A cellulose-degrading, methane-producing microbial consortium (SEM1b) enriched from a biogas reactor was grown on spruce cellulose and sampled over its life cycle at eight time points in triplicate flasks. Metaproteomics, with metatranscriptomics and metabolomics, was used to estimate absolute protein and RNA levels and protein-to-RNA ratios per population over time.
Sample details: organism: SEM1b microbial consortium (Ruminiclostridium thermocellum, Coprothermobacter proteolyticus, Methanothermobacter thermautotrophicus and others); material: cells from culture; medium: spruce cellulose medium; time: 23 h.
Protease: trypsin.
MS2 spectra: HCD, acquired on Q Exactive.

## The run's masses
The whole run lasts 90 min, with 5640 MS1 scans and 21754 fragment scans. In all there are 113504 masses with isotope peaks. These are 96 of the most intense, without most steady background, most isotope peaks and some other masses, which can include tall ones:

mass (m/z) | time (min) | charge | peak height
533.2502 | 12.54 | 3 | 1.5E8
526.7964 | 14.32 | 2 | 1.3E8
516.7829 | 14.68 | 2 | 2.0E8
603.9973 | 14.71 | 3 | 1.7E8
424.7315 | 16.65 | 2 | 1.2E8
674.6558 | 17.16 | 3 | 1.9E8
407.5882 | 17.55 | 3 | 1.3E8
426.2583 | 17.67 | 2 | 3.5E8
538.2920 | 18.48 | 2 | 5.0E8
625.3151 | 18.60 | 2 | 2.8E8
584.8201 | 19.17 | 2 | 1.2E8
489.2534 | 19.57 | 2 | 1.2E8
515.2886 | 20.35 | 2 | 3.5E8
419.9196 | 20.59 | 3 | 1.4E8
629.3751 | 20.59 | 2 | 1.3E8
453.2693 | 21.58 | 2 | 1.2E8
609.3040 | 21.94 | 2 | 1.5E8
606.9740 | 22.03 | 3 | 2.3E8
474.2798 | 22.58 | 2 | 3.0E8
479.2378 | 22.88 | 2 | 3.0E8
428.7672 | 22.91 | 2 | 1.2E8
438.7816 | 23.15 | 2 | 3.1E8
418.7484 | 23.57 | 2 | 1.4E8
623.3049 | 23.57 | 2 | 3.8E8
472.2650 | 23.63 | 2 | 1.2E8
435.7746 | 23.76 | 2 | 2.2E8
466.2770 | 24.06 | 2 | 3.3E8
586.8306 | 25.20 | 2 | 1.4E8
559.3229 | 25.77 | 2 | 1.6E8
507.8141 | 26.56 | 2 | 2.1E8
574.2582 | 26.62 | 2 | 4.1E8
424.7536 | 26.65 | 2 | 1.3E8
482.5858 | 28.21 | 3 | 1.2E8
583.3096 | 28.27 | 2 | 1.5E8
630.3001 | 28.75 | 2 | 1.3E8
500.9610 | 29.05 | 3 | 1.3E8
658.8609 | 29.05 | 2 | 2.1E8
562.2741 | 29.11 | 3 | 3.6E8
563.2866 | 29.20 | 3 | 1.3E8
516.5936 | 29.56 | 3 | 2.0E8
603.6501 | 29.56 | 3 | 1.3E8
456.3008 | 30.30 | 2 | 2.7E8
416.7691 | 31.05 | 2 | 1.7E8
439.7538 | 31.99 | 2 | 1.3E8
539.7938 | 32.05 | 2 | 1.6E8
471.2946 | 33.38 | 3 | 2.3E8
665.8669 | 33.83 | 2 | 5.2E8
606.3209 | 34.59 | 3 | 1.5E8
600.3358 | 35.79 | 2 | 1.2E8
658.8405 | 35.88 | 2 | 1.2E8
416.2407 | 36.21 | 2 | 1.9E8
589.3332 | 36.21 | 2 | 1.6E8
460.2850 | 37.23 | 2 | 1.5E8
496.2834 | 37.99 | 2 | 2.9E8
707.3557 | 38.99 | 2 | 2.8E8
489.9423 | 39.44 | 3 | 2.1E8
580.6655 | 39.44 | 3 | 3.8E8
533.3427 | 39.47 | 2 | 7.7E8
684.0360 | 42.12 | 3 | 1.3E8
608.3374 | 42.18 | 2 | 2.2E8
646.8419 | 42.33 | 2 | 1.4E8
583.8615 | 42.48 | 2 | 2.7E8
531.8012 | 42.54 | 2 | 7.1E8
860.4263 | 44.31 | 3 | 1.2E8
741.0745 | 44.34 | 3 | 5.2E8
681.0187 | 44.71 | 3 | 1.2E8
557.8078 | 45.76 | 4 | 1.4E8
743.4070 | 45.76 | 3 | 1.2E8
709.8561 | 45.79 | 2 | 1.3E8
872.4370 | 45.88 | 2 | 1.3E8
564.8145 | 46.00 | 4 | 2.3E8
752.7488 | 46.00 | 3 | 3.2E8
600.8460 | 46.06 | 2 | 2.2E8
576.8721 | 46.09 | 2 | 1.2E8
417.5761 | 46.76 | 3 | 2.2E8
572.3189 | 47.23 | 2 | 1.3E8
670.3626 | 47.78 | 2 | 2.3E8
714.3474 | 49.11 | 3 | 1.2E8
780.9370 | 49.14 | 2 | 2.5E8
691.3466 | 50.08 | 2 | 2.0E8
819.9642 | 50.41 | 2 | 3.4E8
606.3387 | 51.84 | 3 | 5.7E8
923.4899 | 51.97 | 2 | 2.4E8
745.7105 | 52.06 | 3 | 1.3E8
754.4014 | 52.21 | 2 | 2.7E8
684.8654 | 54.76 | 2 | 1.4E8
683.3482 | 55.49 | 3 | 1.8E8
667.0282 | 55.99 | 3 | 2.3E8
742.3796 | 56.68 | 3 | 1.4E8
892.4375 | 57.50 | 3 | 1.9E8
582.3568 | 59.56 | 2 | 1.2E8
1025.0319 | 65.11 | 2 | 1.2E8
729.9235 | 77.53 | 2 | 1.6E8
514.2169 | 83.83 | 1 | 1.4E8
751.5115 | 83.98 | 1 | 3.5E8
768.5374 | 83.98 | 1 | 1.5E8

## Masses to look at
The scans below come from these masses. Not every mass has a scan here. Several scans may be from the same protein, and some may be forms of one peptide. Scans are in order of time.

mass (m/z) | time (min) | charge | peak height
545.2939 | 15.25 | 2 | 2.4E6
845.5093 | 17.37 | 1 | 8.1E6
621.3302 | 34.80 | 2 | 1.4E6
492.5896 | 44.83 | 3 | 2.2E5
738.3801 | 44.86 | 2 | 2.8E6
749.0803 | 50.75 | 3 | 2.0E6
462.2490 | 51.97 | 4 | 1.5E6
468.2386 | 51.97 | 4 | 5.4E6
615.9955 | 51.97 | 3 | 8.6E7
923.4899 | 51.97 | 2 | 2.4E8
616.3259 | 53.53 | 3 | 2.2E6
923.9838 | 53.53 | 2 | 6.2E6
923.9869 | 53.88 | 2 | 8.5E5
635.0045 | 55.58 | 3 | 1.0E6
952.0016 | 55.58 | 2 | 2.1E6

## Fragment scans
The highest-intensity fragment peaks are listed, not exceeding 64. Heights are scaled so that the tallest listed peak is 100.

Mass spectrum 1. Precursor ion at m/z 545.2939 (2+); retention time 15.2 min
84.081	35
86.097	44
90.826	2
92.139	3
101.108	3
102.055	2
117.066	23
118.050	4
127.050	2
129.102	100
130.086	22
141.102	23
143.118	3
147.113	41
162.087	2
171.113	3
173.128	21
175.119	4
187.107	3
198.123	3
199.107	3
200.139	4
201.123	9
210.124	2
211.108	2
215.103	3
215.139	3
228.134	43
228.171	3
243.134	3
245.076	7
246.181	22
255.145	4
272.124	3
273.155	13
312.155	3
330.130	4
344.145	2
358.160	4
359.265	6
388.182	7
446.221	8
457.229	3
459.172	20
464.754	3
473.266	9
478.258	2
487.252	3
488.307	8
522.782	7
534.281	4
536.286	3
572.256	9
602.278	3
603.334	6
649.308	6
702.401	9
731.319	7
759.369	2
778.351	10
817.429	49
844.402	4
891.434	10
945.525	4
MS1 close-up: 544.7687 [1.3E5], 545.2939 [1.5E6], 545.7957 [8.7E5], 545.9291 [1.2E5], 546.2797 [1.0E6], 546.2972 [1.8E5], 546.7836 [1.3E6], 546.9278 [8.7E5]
Peptide: (+57.02)-SKDVDEIVK
Confidence: probable
Protein: Malic protein NAD-binding protein (Cthe_0344, A3DCA3, Acetivibrio thermocellus)
Fragment annotation:
84.081	35	imm(K-NH3)
86.097	44	imm(L/I)
90.826	2	unknown
92.139	3	unknown
101.108	3	imm(K)
102.055	2	imm(E)
117.066	23	a1
118.050	4	unknown
127.050	2	unknown
129.102	100	y1-H2O
130.086	22	y1-NH3
141.102	23	unknown
143.118	3	unknown
147.113	41	y1
162.087	2	unknown
171.113	3	unknown
173.128	21	unknown
175.119	4	unknown
187.107	3	DV-CO internal
198.123	3	unknown
199.107	3	unknown
200.139	4	unknown
201.123	9	unknown
210.124	2	unknown
211.108	2	unknown
215.103	3	DV internal
215.139	3	EI-CO internal
228.134	43	unknown
228.171	3	y2-H2O
243.134	3	EI internal
245.076	7	DE internal
246.181	22	y2
255.145	4	b2-H2O
272.124	3	unknown
273.155	13	b2
312.155	3	unknown
330.130	4	DVD internal
344.145	2	VDE internal
358.160	4	DEI internal
359.265	6	y3
388.182	7	b3
446.221	8	unknown
457.229	3	VDEI internal
459.172	20	DVDE internal
464.754	3	y8-NH3^2
473.266	9	y8^2
478.258	2	unknown
487.252	3	b4
488.307	8	y4
522.782	7	unknown
534.281	4	unknown
536.286	3	precursor-H2O^2
572.256	9	unknown
602.278	3	b5
603.334	6	y5
649.308	6	unknown
702.401	9	y6
731.319	7	b6
759.369	2	unknown
778.351	10	unknown
817.429	49	y7
844.402	4	b7
891.434	10	unknown
945.525	4	y8

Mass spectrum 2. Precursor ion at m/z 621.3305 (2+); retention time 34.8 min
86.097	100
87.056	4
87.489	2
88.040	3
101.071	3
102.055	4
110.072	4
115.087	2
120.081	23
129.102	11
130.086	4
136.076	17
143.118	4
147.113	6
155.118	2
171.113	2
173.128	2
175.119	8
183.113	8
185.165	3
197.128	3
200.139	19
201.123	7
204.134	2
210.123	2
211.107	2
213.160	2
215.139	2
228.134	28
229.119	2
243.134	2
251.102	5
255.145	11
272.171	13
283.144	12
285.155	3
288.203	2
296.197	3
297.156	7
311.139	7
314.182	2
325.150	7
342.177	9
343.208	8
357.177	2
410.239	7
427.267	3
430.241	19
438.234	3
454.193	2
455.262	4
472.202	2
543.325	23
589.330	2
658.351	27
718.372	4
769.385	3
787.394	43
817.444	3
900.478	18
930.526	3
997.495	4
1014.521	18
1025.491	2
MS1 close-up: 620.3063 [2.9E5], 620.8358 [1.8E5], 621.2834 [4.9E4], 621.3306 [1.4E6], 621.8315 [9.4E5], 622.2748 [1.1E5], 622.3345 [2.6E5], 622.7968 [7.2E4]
Peptide: GGINLEDISAPR
Confidence: confident
Protein: Malic protein NAD-binding protein (Cthe_0344, A3DCA3, Acetivibrio thermocellus)
Fragment annotation:
86.097	100	imm(L/I)
87.056	4	a2
87.489	2	unknown
88.040	3	imm(D)
101.071	3	unknown
102.055	4	imm(E)
110.072	4	unknown
115.087	2	unknown
120.081	23	unknown
129.102	11	unknown
130.086	4	unknown
136.076	17	unknown
143.118	4	GI-CO internal
147.113	6	unknown
155.118	2	unknown
171.113	2	GI internal
173.128	2	IS-CO internal
175.119	8	y1
183.113	8	IS-H2O internal
185.165	3	unknown
197.128	3	unknown
200.139	19	a3
201.123	7	IS internal
204.134	2	unknown
210.123	2	b3-H2O
211.107	2	unknown
213.160	2	unknown
215.139	2	LE-CO internal
228.134	28	b3
229.119	2	DI internal
243.134	2	LE internal
251.102	5	unknown
255.145	11	y2-NH3
272.171	13	y2
283.144	12	unknown
285.155	3	GIN internal
288.203	2	unknown
296.197	3	unknown
297.156	7	unknown
311.139	7	unknown
314.182	2	a4
325.150	7	b4-NH3
342.177	9	b4
343.208	8	y3
357.177	2	NLE internal
410.239	7	unknown
427.267	3	a5
430.241	19	y4
438.234	3	b5-NH3
454.193	2	unknown
455.262	4	b5
472.202	2	NLED internal
543.325	23	y5
589.330	2	unknown
658.351	27	y6
718.372	4	unknown
769.385	3	y7-H2O
787.394	43	y7
817.444	3	unknown
900.478	18	y8
930.526	3	unknown
997.495	4	y9-NH3
1014.521	18	y9
1025.491	2	unknown

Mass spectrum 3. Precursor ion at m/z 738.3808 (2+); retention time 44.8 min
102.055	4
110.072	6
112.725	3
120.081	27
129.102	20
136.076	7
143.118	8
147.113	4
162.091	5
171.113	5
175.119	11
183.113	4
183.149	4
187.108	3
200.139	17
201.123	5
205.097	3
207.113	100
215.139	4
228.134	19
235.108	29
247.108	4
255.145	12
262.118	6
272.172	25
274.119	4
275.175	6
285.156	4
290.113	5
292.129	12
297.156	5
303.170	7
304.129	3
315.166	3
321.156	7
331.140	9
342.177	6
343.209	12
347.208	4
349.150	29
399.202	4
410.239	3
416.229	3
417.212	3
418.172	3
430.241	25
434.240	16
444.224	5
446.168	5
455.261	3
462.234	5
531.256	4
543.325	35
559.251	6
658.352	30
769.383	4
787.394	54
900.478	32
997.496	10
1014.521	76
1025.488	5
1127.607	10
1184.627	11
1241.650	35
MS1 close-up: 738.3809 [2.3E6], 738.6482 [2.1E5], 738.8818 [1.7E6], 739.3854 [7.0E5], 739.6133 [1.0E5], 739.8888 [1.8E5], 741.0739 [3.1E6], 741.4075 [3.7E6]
Compared with scan 2, this peptide measures about 234.10 Da heavier. The peaks in common include that scan's y2, y3, y4, y5, y6, y7, y8 and y9. Shifted by that mass: scan 2's b3 to 462.234 (b5 here).
Peptide: SFGGINLEDISAPR
Confidence: confident
Protein: Malic protein NAD-binding protein (Cthe_0344, A3DCA3, Acetivibrio thermocellus)
Fragment annotation:
102.055	4	imm(E)
110.072	6	unknown
112.725	3	unknown
120.081	27	imm(F)
129.102	20	unknown
136.076	7	unknown
143.118	8	GI-CO internal
147.113	4	unknown
162.091	5	unknown
171.113	5	GI internal
175.119	11	y1
183.113	4	IS-H2O internal
183.149	4	unknown
187.108	3	unknown
200.139	17	IN-CO internal
201.123	5	IS internal
205.097	3	FG internal
207.113	100	a2
215.139	4	unknown
228.134	19	IN internal
235.108	29	b2
247.108	4	unknown
255.145	12	y2-NH3
262.118	6	FGG internal
272.172	25	y2
274.119	4	b3-H2O
275.175	6	unknown
285.156	4	GIN internal
290.113	5	unknown
292.129	12	b3
297.156	5	unknown
303.170	7	unknown
304.129	3	unknown
315.166	3	unknown
321.156	7	a4
331.140	9	b4-H2O
342.177	6	GGIN internal
343.209	12	y3
347.208	4	unknown
349.150	29	b4
399.202	4	unknown
410.239	3	unknown
416.229	3	unknown
417.212	3	unknown
418.172	3	unknown
430.241	25	y4
434.240	16	a5
444.224	5	b5-H2O
446.168	5	unknown
455.261	3	unknown
462.234	5	b5
531.256	4	unknown
543.325	35	y5
559.251	6	b6-NH3
658.352	30	y6
769.383	4	y7-H2O
787.394	54	y7
900.478	32	y8
997.496	10	y9-NH3
1014.521	76	y9
1025.488	5	unknown
1127.607	10	y10
1184.627	11	y11
1241.650	35	y12

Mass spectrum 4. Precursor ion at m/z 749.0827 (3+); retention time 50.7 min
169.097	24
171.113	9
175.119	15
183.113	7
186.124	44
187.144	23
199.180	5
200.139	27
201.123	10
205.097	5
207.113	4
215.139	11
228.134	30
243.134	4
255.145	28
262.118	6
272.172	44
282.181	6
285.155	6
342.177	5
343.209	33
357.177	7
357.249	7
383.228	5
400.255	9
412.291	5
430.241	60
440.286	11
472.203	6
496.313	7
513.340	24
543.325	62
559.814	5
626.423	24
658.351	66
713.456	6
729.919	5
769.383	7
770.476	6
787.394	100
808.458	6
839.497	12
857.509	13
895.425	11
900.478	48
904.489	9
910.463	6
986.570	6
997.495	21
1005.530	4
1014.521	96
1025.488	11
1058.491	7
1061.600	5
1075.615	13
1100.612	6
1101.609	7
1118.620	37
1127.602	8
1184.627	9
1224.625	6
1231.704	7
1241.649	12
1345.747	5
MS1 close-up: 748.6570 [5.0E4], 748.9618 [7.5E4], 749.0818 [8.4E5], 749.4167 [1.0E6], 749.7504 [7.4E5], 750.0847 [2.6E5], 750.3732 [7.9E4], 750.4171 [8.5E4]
Relative to scan 3, this peptide measures about 769.48 Da heavier. The peaks in common include scan 3's y5, y6, y7, y8, y9, y10, y11 and y12. Shifted by that mass: that scan's b3 to 1061.600 (b10 here), b4 to 1118.620 (b11 here), b5 to 1231.704 (b12 here).
Peptide: TIK(+57.02)LISGSFGGINLEDISAPR
Confidence: likely
Lower-ranked matches: (+57.02)-TIKLISGSFGGINLEDISAPR - unlikely
Too few site-determining ions to place the modification firmly.
Protein: Malic protein NAD-binding protein (Cthe_0344, A3DCA3, Acetivibrio thermocellus)
Fragment annotation for the first candidate:
169.097	24	AP internal
171.113	9	GI internal
175.119	15	y1
183.113	7	IS-H2O internal
186.124	44	unknown
187.144	23	a2
199.180	5	unknown
200.139	27	IN-CO internal
201.123	10	IS internal
205.097	5	FG internal
207.113	4	y4-NH3^2
215.139	11	b2
228.134	30	IN internal
243.134	4	LE internal
255.145	28	y2-NH3
262.118	6	FGG internal
272.172	44	y2
282.181	6	unknown
285.155	6	GIN internal
342.177	5	GGIN internal
343.209	33	y3
357.177	7	NLE internal
357.249	7	unknown
383.228	5	b3-NH3
400.255	9	b3
412.291	5	IK(+57.02)L internal
430.241	60	y4
440.286	11	unknown
472.203	6	NLED internal
496.313	7	b4-NH3
513.340	24	b4
543.325	62	y5
559.814	5	b11^2
626.423	24	b5
658.351	66	y6
713.456	6	b6
729.919	5	b14^2
769.383	7	y7-H2O
770.476	6	b7
787.394	100	y7
808.458	6	unknown
839.497	12	b8-H2O
857.509	13	b8
895.425	11	unknown
900.478	48	y8
904.489	9	unknown
910.463	6	unknown
986.570	6	b9-H2O
997.495	21	y9-NH3
1005.530	4	unknown
1014.521	96	y9
1025.488	11	unknown
1058.491	7	unknown
1061.600	5	b10
1075.615	13	unknown
1100.612	6	b11-H2O
1101.609	7	b11-H2O isotope
1118.620	37	b11
1127.602	8	y10
1184.627	9	y11
1224.625	6	y12-NH3
1231.704	7	b12
1241.649	12	y12
1345.747	5	b13

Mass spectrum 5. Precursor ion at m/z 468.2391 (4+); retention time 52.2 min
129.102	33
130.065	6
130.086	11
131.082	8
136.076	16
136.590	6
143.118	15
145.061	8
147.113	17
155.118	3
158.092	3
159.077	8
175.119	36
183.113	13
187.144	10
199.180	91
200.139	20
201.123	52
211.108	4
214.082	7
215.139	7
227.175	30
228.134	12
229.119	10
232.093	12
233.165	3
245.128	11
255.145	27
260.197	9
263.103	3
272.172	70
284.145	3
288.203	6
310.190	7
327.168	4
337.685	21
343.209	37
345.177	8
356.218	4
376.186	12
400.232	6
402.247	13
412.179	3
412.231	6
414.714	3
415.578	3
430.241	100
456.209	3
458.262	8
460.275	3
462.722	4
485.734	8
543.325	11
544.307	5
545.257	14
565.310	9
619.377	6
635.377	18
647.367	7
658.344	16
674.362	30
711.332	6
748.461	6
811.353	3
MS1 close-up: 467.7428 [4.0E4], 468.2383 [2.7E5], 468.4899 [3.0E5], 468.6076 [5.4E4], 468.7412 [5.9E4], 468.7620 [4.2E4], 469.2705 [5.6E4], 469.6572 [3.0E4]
Against scan 3, the neutral mass is about 394.18 Da heavier. The peaks in common include that scan's y1, y2, y3, y4 and y5.
Peptide: LISGSFGGINLEDISAPR plus an aluminium ion in place of three protons (+23.958 Da), site not determined
Confidence: likely
Lower-ranked matches: LLSGSFGGINLEDISAPR + an aluminium ion in place of three protons (+23.958 Da) (site open) - unlikely
I/L variants: identical fragment masses.
Protein: Malic protein NAD-binding protein (Cthe_0344, A3DCA3, Acetivibrio thermocellus)
Fragment annotation for the first candidate:
129.102	33	unknown
130.065	6	unknown
130.086	11	unknown
131.082	8	SA-CO internal
136.076	16	unknown
136.590	6	y2^2
143.118	15	unknown
145.061	8	SG internal
147.113	17	unknown
155.118	3	unknown
158.092	3	y1-NH3
159.077	8	SA internal
175.119	36	y1
183.113	13	IS-H2O internal
187.144	10	unknown
199.180	91	a2
200.139	20	IN-CO internal
201.123	52	IS internal
211.108	4	unknown
214.082	7	SGS-H2O internal
215.139	7	unknown
227.175	30	b2
228.134	12	IN internal
229.119	10	DI internal
232.093	12	SGS internal
233.165	3	unknown
245.128	11	unknown
255.145	27	y2-NH3
260.197	9	unknown
263.103	3	unknown
272.172	70	y2
284.145	3	unknown
288.203	6	unknown
310.190	7	unknown
327.168	4	unknown
337.685	21	unknown
343.209	37	y3
345.177	8	ISGS internal
356.218	4	unknown
376.186	12	unknown
400.232	6	unknown
402.247	13	unknown
412.179	3	unknown
412.231	6	y4-H2O
414.714	3	unknown
415.578	3	unknown
430.241	100	y4
456.209	3	unknown
458.262	8	b5
460.275	3	unknown
462.722	4	y8^2
485.734	8	unknown
543.325	11	y5
544.307	5	unknown
545.257	14	unknown
565.310	9	unknown
619.377	6	unknown
635.377	18	unknown
647.367	7	unknown
658.344	16	unknown
674.362	30	unknown
711.332	6	unknown
748.461	6	unknown
811.353	3	y7

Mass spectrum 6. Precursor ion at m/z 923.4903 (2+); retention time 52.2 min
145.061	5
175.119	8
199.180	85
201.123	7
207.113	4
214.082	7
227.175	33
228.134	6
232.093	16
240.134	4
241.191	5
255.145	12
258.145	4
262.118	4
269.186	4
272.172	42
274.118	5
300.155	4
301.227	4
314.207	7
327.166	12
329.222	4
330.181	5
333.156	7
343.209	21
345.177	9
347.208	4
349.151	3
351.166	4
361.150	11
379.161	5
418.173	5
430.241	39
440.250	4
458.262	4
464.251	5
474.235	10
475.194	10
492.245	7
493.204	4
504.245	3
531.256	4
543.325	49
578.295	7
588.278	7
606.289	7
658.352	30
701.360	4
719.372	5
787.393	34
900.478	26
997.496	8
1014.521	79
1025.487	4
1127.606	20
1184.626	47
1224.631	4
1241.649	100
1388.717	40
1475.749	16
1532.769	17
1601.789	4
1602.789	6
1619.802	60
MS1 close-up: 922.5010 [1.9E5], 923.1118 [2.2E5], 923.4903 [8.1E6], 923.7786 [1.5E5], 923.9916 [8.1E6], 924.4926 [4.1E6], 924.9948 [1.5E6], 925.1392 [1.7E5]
Relative to scan 3, the neutral mass is about 370.22 Da heavier. Shared peaks include that scan's y5, y6, y7, y8, y9, y10, y11 and y12. Moved by the same mass: scan 3's b4 to 719.372 (b8 here).
Peptide: LISGSFGGINLEDISAPR
Confidence: probable
Protein: Malic protein NAD-binding protein (Cthe_0344, A3DCA3, Acetivibrio thermocellus)
Fragment annotation:
145.061	5	SG internal
175.119	8	y1
199.180	85	a2
201.123	7	IS internal
207.113	4	unknown
214.082	7	SGS-H2O internal
227.175	33	b2
228.134	6	IN internal
232.093	16	SGS internal
240.134	4	ISG-H2O internal
241.191	5	unknown
255.145	12	y2-NH3
258.145	4	ISG internal
262.118	4	FGG internal
269.186	4	unknown
272.172	42	y2
274.118	5	unknown
300.155	4	unknown
301.227	4	unknown
314.207	7	b3
327.166	12	unknown
329.222	4	unknown
330.181	5	unknown
333.156	7	unknown
343.209	21	y3
345.177	9	ISGS internal
347.208	4	unknown
349.151	3	GSFG internal
351.166	4	unknown
361.150	11	unknown
379.161	5	SGSF internal
418.173	5	unknown
430.241	39	y4
440.250	4	b5-H2O
458.262	4	b5
464.251	5	unknown
474.235	10	unknown
475.194	10	unknown
492.245	7	unknown
493.204	4	unknown
504.245	3	unknown
531.256	4	unknown
543.325	49	y5
578.295	7	unknown
588.278	7	unknown
606.289	7	unknown
658.352	30	y6
701.360	4	b8-H2O
719.372	5	b8
787.393	34	y7
900.478	26	y8
997.496	8	y9-NH3
1014.521	79	y9
1025.487	4	unknown
1127.606	20	y10
1184.626	47	y11
1224.631	4	y12-NH3
1241.649	100	y12
1388.717	40	y13
1475.749	16	y14
1532.769	17	y15
1601.789	4	y16-H2O
1602.789	6	y16-NH3
1619.802	60	y16

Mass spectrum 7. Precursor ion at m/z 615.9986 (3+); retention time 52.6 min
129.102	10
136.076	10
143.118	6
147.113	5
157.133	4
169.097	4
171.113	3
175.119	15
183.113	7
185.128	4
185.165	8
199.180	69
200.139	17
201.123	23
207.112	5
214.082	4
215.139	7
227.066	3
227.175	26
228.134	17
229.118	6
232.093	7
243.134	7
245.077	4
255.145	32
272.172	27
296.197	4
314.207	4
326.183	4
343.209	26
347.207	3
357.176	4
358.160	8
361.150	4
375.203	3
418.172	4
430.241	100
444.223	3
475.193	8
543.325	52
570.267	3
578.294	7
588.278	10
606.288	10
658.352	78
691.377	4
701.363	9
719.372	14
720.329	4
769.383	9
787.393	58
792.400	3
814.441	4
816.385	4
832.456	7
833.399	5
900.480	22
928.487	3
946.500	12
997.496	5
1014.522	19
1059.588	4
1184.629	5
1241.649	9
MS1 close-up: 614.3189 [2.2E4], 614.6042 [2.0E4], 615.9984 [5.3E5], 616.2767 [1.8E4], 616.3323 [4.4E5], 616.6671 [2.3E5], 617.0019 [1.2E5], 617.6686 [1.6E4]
The same neutral mass as scan 6, at another charge and at about the same time. Shared peaks include that scan's y4, y5, y6, y7, y8, y9, y11 and y12.
Peptide: LISGSFGGINLEDISAPR
Confidence: probable
Protein: Malic protein NAD-binding protein (Cthe_0344, A3DCA3, Acetivibrio thermocellus)
Fragment annotation:
129.102	10	unknown
136.076	10	unknown
143.118	6	GI-CO internal
147.113	5	unknown
157.133	4	unknown
169.097	4	AP internal
171.113	3	GI internal
175.119	15	y1
183.113	7	IS-H2O internal
185.128	4	unknown
185.165	8	unknown
199.180	69	a2
200.139	17	IN-CO internal
201.123	23	IS internal
207.112	5	y4-NH3^2
214.082	4	SGS-H2O internal
215.139	7	LE-CO internal
227.066	3	ED-H2O internal
227.175	26	b2
228.134	17	IN internal
229.118	6	DI internal
232.093	7	SGS internal
243.134	7	LE internal
245.077	4	ED internal
255.145	32	y2-NH3
272.172	27	y2
296.197	4	b3-H2O
314.207	4	b3
326.183	4	y3-NH3
343.209	26	y3
347.207	3	unknown
357.176	4	NLE internal
358.160	8	LED internal
361.150	4	unknown
375.203	3	FGGI internal
418.172	4	unknown
430.241	100	y4
444.223	3	unknown
475.193	8	unknown
543.325	52	y5
570.267	3	unknown
578.294	7	unknown
588.278	10	unknown
606.288	10	unknown
658.352	78	y6
691.377	4	a8
701.363	9	b8-H2O
719.372	14	b8
720.329	4	unknown
769.383	9	y7-H2O
787.393	58	y7
792.400	3	unknown
814.441	4	b9-H2O
816.385	4	unknown
832.456	7	b9
833.399	5	unknown
900.480	22	y8
928.487	3	b10-H2O
946.500	12	b10
997.496	5	y9-NH3
1014.522	19	y9
1059.588	4	b11
1184.629	5	y11
1241.649	9	y12

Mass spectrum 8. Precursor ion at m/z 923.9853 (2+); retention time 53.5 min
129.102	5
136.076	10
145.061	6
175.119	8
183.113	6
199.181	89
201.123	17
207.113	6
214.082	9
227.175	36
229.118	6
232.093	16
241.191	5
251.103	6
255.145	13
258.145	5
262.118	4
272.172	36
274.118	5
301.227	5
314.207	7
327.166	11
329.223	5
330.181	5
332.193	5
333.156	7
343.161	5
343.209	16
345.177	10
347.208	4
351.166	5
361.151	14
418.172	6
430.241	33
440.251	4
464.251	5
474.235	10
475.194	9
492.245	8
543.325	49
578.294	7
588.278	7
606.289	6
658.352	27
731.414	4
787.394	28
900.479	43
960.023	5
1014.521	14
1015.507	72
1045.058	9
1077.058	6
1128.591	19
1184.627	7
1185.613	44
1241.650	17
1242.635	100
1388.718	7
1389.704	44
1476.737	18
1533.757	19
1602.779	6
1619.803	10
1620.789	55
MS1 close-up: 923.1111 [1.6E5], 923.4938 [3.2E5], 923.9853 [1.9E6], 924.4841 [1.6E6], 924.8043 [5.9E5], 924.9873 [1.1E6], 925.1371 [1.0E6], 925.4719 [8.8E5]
Compared with scan 7, the neutral mass is about 0.98 Da heavier. Recurring here: scan 7's y1, y2, y3, y4, y5, y6, y7 and y8. Moved by the same mass: that scan's y9 to 1015.507, y11 to 1185.613, y12 to 1242.635.
Peptide: LISGSFGGIN(+0.98)LEDISAPR
Confidence: likely
Lower-ranked matches: LLSGSFGGIN(+0.98)LEDISAPR - unlikely
I/L variants: identical fragment masses.
Protein: Malic protein NAD-binding protein (Cthe_0344, A3DCA3, Acetivibrio thermocellus)
Fragment annotation for the first candidate:
129.102	5	unknown
136.076	10	unknown
145.061	6	SG internal
175.119	8	y1
183.113	6	IS-H2O internal
199.181	89	a2
201.123	17	IS internal
207.113	6	unknown
214.082	9	SGS-H2O internal
227.175	36	b2
229.118	6	IN(+0.98) internal
232.093	16	SGS internal
241.191	5	unknown
251.103	6	unknown
255.145	13	y2-NH3
258.145	5	ISG internal
262.118	4	FGG internal
272.172	36	y2
274.118	5	unknown
301.227	5	unknown
314.207	7	b3
327.166	11	unknown
329.223	5	unknown
330.181	5	unknown
332.193	5	unknown
333.156	7	unknown
343.161	5	GGIN(+0.98) internal
343.209	16	y3
345.177	10	ISGS internal
347.208	4	unknown
351.166	5	unknown
361.151	14	unknown
418.172	6	unknown
430.241	33	y4
440.251	4	b5-H2O
464.251	5	unknown
474.235	10	unknown
475.194	9	unknown
492.245	8	unknown
543.325	49	y5
578.294	7	unknown
588.278	7	unknown
606.289	6	unknown
658.352	27	y6
731.414	4	unknown
787.394	28	y7
900.479	43	y8
960.023	5	unknown
1014.521	14	unknown
1015.507	72	y9
1045.058	9	unknown
1077.058	6	unknown
1128.591	19	y10
1184.627	7	unknown
1185.613	44	y11
1241.650	17	unknown
1242.635	100	y12
1388.718	7	unknown
1389.704	44	y13
1476.737	18	y14
1533.757	19	y15
1602.779	6	y16-H2O
1619.803	10	unknown
1620.789	55	y16

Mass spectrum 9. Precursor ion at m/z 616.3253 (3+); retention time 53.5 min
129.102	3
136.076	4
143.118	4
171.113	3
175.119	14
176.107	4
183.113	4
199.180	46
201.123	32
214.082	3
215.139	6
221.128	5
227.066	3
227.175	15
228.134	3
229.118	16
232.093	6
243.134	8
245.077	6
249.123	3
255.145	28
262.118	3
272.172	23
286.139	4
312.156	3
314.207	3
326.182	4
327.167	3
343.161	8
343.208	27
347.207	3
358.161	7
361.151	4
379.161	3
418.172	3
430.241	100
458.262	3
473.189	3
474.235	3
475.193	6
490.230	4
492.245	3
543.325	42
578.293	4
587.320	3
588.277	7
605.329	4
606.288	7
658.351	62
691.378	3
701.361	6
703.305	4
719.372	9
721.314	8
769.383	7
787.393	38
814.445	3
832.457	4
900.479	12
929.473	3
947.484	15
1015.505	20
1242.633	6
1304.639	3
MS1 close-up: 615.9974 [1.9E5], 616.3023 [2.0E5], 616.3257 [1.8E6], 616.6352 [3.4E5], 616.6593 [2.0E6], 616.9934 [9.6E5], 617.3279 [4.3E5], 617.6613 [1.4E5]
Relative to scan 7, the neutral mass is about 0.98 Da heavier. Shared peaks include that scan's y1, y2, y3, y4, y5, y6, y7 and y8. Shifted by that mass: scan 7's b10 to 947.484, y9 to 1015.505, y12 to 1242.633.
Peptide: LISGSFGGIN(+0.98)LEDISAPR
Confidence: likely
Lower-ranked matches: LLSGSFGGIN(+0.98)LEDISAPR - unlikely
I/L variants: identical fragment masses.
Protein: Malic protein NAD-binding protein (Cthe_0344, A3DCA3, Acetivibrio thermocellus)
Fragment annotation for the first candidate:
129.102	3	unknown
136.076	4	unknown
143.118	4	GI-CO internal
171.113	3	GI internal
175.119	14	y1
176.107	4	unknown
183.113	4	IS-H2O internal
199.180	46	a2
201.123	32	IS internal
214.082	3	SGS-H2O internal
215.139	6	LE-CO internal
221.128	5	unknown
227.066	3	ED-H2O internal
227.175	15	b2
228.134	3	GGI internal
229.118	16	IN(+0.98) internal
232.093	6	SGS internal
243.134	8	LE internal
245.077	6	ED internal
249.123	3	unknown
255.145	28	y2-NH3
262.118	3	FGG internal
272.172	23	y2
286.139	4	GIN(+0.98) internal
312.156	3	unknown
314.207	3	b3
326.182	4	y3-NH3
327.167	3	unknown
343.161	8	GGIN(+0.98) internal
343.208	27	y3
347.207	3	unknown
358.161	7	N(+0.98)LE internal
361.151	4	unknown
379.161	3	SGSF internal
418.172	3	unknown
430.241	100	y4
458.262	3	b5
473.189	3	N(+0.98)LED internal
474.235	3	unknown
475.193	6	unknown
490.230	4	unknown
492.245	3	unknown
543.325	42	y5
578.293	4	unknown
587.320	3	b6-H2O
588.277	7	unknown
605.329	4	b6
606.288	7	unknown
658.351	62	y6
691.378	3	a8
701.361	6	b8-H2O
703.305	4	unknown
719.372	9	b8
721.314	8	unknown
769.383	7	y7-H2O
787.393	38	y7
814.445	3	b9-H2O
832.457	4	b9
900.479	12	y8
929.473	3	b10-H2O
947.484	15	b10
1015.505	20	y9
1242.633	6	y12
1304.639	3	b13

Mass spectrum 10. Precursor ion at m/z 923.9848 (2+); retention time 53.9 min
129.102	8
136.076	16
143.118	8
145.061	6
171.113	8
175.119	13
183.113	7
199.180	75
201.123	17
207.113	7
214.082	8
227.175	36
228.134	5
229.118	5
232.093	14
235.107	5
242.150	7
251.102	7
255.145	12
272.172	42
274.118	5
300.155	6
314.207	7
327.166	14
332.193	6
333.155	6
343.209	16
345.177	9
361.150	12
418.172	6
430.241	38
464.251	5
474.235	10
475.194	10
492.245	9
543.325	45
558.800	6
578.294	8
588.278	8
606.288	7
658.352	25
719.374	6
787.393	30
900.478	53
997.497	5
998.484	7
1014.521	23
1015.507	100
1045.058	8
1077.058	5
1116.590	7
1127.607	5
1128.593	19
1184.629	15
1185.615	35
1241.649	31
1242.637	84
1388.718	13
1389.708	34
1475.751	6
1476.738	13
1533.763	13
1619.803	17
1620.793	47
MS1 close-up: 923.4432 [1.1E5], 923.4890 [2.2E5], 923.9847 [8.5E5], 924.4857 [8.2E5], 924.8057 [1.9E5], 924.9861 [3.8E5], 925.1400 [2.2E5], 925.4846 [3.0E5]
Compared with scan 7, the neutral mass is about 0.98 Da heavier. The peaks in common include that scan's y1, y2, y3, y4, y5, y6, y7 and y8. Moved by the same mass: that scan's y9 to 1015.507, y11 to 1185.615, y12 to 1242.637.
Peptide: LISGSFGGIN(+0.98)LEDISAPR
Confidence: likely
Lower-ranked matches: LLSGSFGGIN(+0.98)LEDISAPR - unlikely
I/L variants: identical fragment masses.
Protein: Malic protein NAD-binding protein (Cthe_0344, A3DCA3, Acetivibrio thermocellus)
Fragment annotation for the first candidate:
129.102	8	unknown
136.076	16	unknown
143.118	8	GI-CO internal
145.061	6	SG internal
171.113	8	GI internal
175.119	13	y1
183.113	7	IS-H2O internal
199.180	75	a2
201.123	17	IS internal
207.113	7	SF-CO internal
214.082	8	SGS-H2O internal
227.175	36	b2
228.134	5	GGI internal
229.118	5	IN(+0.98) internal
232.093	14	SGS internal
235.107	5	SF internal
242.150	7	unknown
251.102	7	unknown
255.145	12	y2-NH3
272.172	42	y2
274.118	5	unknown
300.155	6	unknown
314.207	7	b3
327.166	14	unknown
332.193	6	unknown
333.155	6	unknown
343.209	16	y3
345.177	9	ISGS internal
361.150	12	unknown
418.172	6	unknown
430.241	38	y4
464.251	5	unknown
474.235	10	unknown
475.194	10	unknown
492.245	9	unknown
543.325	45	y5
558.800	6	unknown
578.294	8	unknown
588.278	8	unknown
606.288	7	unknown
658.352	25	y6
719.374	6	b8
787.393	30	y7
900.478	53	y8
997.497	5	y9-H2O
998.484	7	y9-NH3
1014.521	23	unknown
1015.507	100	y9
1045.058	8	unknown
1077.058	5	unknown
1116.590	7	unknown
1127.607	5	unknown
1128.593	19	y10
1184.629	15	unknown
1185.615	35	y11
1241.649	31	unknown
1242.637	84	y12
1388.718	13	unknown
1389.708	34	y13
1475.751	6	unknown
1476.738	13	y14
1533.763	13	y15
1619.803	17	unknown
1620.793	47	y16

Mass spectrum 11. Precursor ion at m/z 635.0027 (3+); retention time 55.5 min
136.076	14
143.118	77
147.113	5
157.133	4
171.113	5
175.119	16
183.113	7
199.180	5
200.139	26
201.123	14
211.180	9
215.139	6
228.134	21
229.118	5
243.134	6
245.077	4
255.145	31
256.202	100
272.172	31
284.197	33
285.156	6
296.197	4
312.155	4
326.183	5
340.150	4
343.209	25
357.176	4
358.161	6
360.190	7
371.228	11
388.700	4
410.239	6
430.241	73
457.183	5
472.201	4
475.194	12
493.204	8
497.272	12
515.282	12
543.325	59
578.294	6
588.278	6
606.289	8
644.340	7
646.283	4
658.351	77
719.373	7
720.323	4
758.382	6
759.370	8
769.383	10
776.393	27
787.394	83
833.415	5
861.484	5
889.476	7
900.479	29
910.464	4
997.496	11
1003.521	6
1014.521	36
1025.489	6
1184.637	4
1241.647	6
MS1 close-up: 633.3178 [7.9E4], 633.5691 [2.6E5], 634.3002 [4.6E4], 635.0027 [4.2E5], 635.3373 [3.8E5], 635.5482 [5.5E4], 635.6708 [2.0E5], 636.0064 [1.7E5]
Relative to scan 7, this peptide measures about 57.01 Da heavier. The peaks in common include scan 7's y4, y5, y6, y7, y8, y9, y11 and y12. Shifted by that mass: that scan's b3 to 371.228, b8 to 776.393, b9 to 889.476, b10 to 1003.521.
Peptide: (+57.02)-LISGSFGGINLEDISAPR
Confidence: likely
Lower-ranked matches: (+57.02)-LLSGSFGGINLEDISAPR - unlikely
I/L variants: identical fragment masses.
Protein: Malic protein NAD-binding protein (Cthe_0344, A3DCA3, Acetivibrio thermocellus)
Fragment annotation for the first candidate:
136.076	14	unknown
143.118	77	a1
147.113	5	unknown
157.133	4	unknown
171.113	5	b1
175.119	16	y1
183.113	7	IS-H2O internal
199.180	5	unknown
200.139	26	IN-CO internal
201.123	14	IS internal
211.180	9	unknown
215.139	6	LE-CO internal
228.134	21	IN internal
229.118	5	DI internal
243.134	6	LE internal
245.077	4	ED internal
255.145	31	y2-NH3
256.202	100	a2
272.172	31	y2
284.197	33	b2
285.156	6	GIN internal
296.197	4	unknown
312.155	4	unknown
326.183	5	y3-NH3
340.150	4	LED-H2O internal
343.209	25	y3
357.176	4	NLE internal
358.161	6	LED internal
360.190	7	unknown
371.228	11	b3
388.700	4	unknown
410.239	6	b4-H2O
430.241	73	y4
457.183	5	unknown
472.201	4	NLED internal
475.194	12	unknown
493.204	8	unknown
497.272	12	b5-H2O
515.282	12	b5
543.325	59	y5
578.294	6	unknown
588.278	6	unknown
606.289	8	unknown
644.340	7	b6-H2O
646.283	4	unknown
658.351	77	y6
719.373	7	b7
720.323	4	unknown
758.382	6	b8-H2O
759.370	8	unknown
769.383	10	y7-H2O
776.393	27	b8
787.394	83	y7
833.415	5	unknown
861.484	5	a9
889.476	7	b9
900.479	29	y8
910.464	4	unknown
997.496	11	y9-NH3
1003.521	6	b10
1014.521	36	y9
1025.489	6	unknown
1184.637	4	y11
1241.647	6	y12

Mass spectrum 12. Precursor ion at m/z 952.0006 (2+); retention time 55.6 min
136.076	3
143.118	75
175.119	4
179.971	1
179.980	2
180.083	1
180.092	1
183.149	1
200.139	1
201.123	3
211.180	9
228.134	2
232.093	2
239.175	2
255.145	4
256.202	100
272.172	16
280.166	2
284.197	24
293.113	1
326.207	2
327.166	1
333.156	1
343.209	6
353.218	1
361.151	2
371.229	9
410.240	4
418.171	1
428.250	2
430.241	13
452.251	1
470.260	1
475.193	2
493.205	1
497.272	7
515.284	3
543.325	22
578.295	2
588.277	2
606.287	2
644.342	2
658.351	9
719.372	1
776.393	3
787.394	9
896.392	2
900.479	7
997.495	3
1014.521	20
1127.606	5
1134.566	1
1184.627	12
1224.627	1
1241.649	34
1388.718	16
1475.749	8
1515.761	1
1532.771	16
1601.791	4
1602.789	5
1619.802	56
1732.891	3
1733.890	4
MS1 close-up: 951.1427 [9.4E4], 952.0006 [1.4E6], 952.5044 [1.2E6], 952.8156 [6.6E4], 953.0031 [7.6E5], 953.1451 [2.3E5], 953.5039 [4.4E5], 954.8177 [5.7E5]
Against scan 7, the neutral mass is about 57.01 Da heavier. The peaks in common include that scan's y4, y5, y6, y7, y8, y9, y11 and y12. Shifted by that mass: that scan's b3 to 371.229, b8 to 776.393.
Peptide: (+57.02)-LISGSFGGINLEDISAPR
Confidence: possible
Lower-ranked matches: (+57.02)-LLSGSFGGINLEDISAPR - unlikely
I/L variants: identical fragment masses.
Protein: Malic protein NAD-binding protein (Cthe_0344, A3DCA3, Acetivibrio thermocellus), if the peptide is right
Fragment annotation for the first candidate:
136.076	3	unknown
143.118	75	a1
175.119	4	y1
179.971	1	unknown
179.980	2	unknown
180.083	1	unknown
180.092	1	unknown
183.149	1	unknown
200.139	1	IN-CO internal
201.123	3	IS internal
211.180	9	unknown
228.134	2	IN internal
232.093	2	SGS internal
239.175	2	unknown
255.145	4	y2-NH3
256.202	100	a2
272.172	16	y2
280.166	2	unknown
284.197	24	b2
293.113	1	unknown
326.207	2	unknown
327.166	1	unknown
333.156	1	unknown
343.209	6	y3
353.218	1	b3-H2O
361.151	2	unknown
371.229	9	b3
410.240	4	b4-H2O
418.171	1	unknown
428.250	2	b4
430.241	13	y4
452.251	1	unknown
470.260	1	INLE internal
475.193	2	unknown
493.205	1	unknown
497.272	7	b5-H2O
515.284	3	b5
543.325	22	y5
578.295	2	unknown
588.277	2	unknown
606.287	2	unknown
644.342	2	b6-H2O
658.351	9	y6
719.372	1	b7
776.393	3	b8
787.394	9	y7
896.392	2	unknown
900.479	7	y8
997.495	3	y9-NH3
1014.521	20	y9
1127.606	5	y10
1134.566	1	unknown
1184.627	12	y11
1224.627	1	y12-NH3
1241.649	34	y12
1388.718	16	y13
1475.749	8	y14
1515.761	1	unknown
1532.771	16	y15
1601.791	4	y16-H2O
1602.789	5	y16-NH3
1619.802	56	y16
1732.891	3	y17
1733.890	4	y17 isotope

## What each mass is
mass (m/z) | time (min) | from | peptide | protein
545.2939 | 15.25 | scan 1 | (+57.02)-SKDVDEIVK | Malic protein NAD-binding protein (A3DCA3)
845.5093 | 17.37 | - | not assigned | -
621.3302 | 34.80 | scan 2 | GGINLEDISAPR | Malic protein NAD-binding protein (A3DCA3)
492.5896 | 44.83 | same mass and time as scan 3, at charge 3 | SFGGINLEDISAPR | Malic protein NAD-binding protein (A3DCA3)
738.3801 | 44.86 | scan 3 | SFGGINLEDISAPR | Malic protein NAD-binding protein (A3DCA3)
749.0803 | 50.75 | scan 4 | TIK(+57.02)LISGSFGGINLEDISAPR (site uncertain) | Malic protein NAD-binding protein (A3DCA3)
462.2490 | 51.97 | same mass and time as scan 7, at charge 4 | LISGSFGGINLEDISAPR | Malic protein NAD-binding protein (A3DCA3)
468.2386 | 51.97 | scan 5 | LISGSFGGINLEDISAPR and an aluminium ion in place of three protons (+23.958 Da), position not fixed by the fragments (I or L uncertain) | Malic protein NAD-binding protein (A3DCA3)
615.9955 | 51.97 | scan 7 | LISGSFGGINLEDISAPR | Malic protein NAD-binding protein (A3DCA3)
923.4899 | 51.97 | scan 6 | LISGSFGGINLEDISAPR | Malic protein NAD-binding protein (A3DCA3)
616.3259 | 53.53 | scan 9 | LISGSFGGIN(+0.98)LEDISAPR (I or L uncertain) | Malic protein NAD-binding protein (A3DCA3)
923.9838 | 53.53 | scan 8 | LISGSFGGIN(+0.98)LEDISAPR (I or L uncertain) | Malic protein NAD-binding protein (A3DCA3)
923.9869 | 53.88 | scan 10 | LISGSFGGIN(+0.98)LEDISAPR (I or L uncertain) | Malic protein NAD-binding protein (A3DCA3)
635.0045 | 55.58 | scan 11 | (+57.02)-LISGSFGGINLEDISAPR (I or L uncertain) | Malic protein NAD-binding protein (A3DCA3)
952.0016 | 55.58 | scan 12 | (+57.02)-LISGSFGGINLEDISAPR (uncertain) | Malic protein NAD-binding protein (A3DCA3), if the peptide is right

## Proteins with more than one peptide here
- Scans 1, 2, 3, 4, 5, 6, 7, 8, 9, 10 and 11: 5 peptides of Malic protein NAD-binding protein (Cthe_0344, A3DCA3, Acetivibrio thermocellus). These scans cover residues 110-139 of its 390 residues. Scan 12 may belong here too.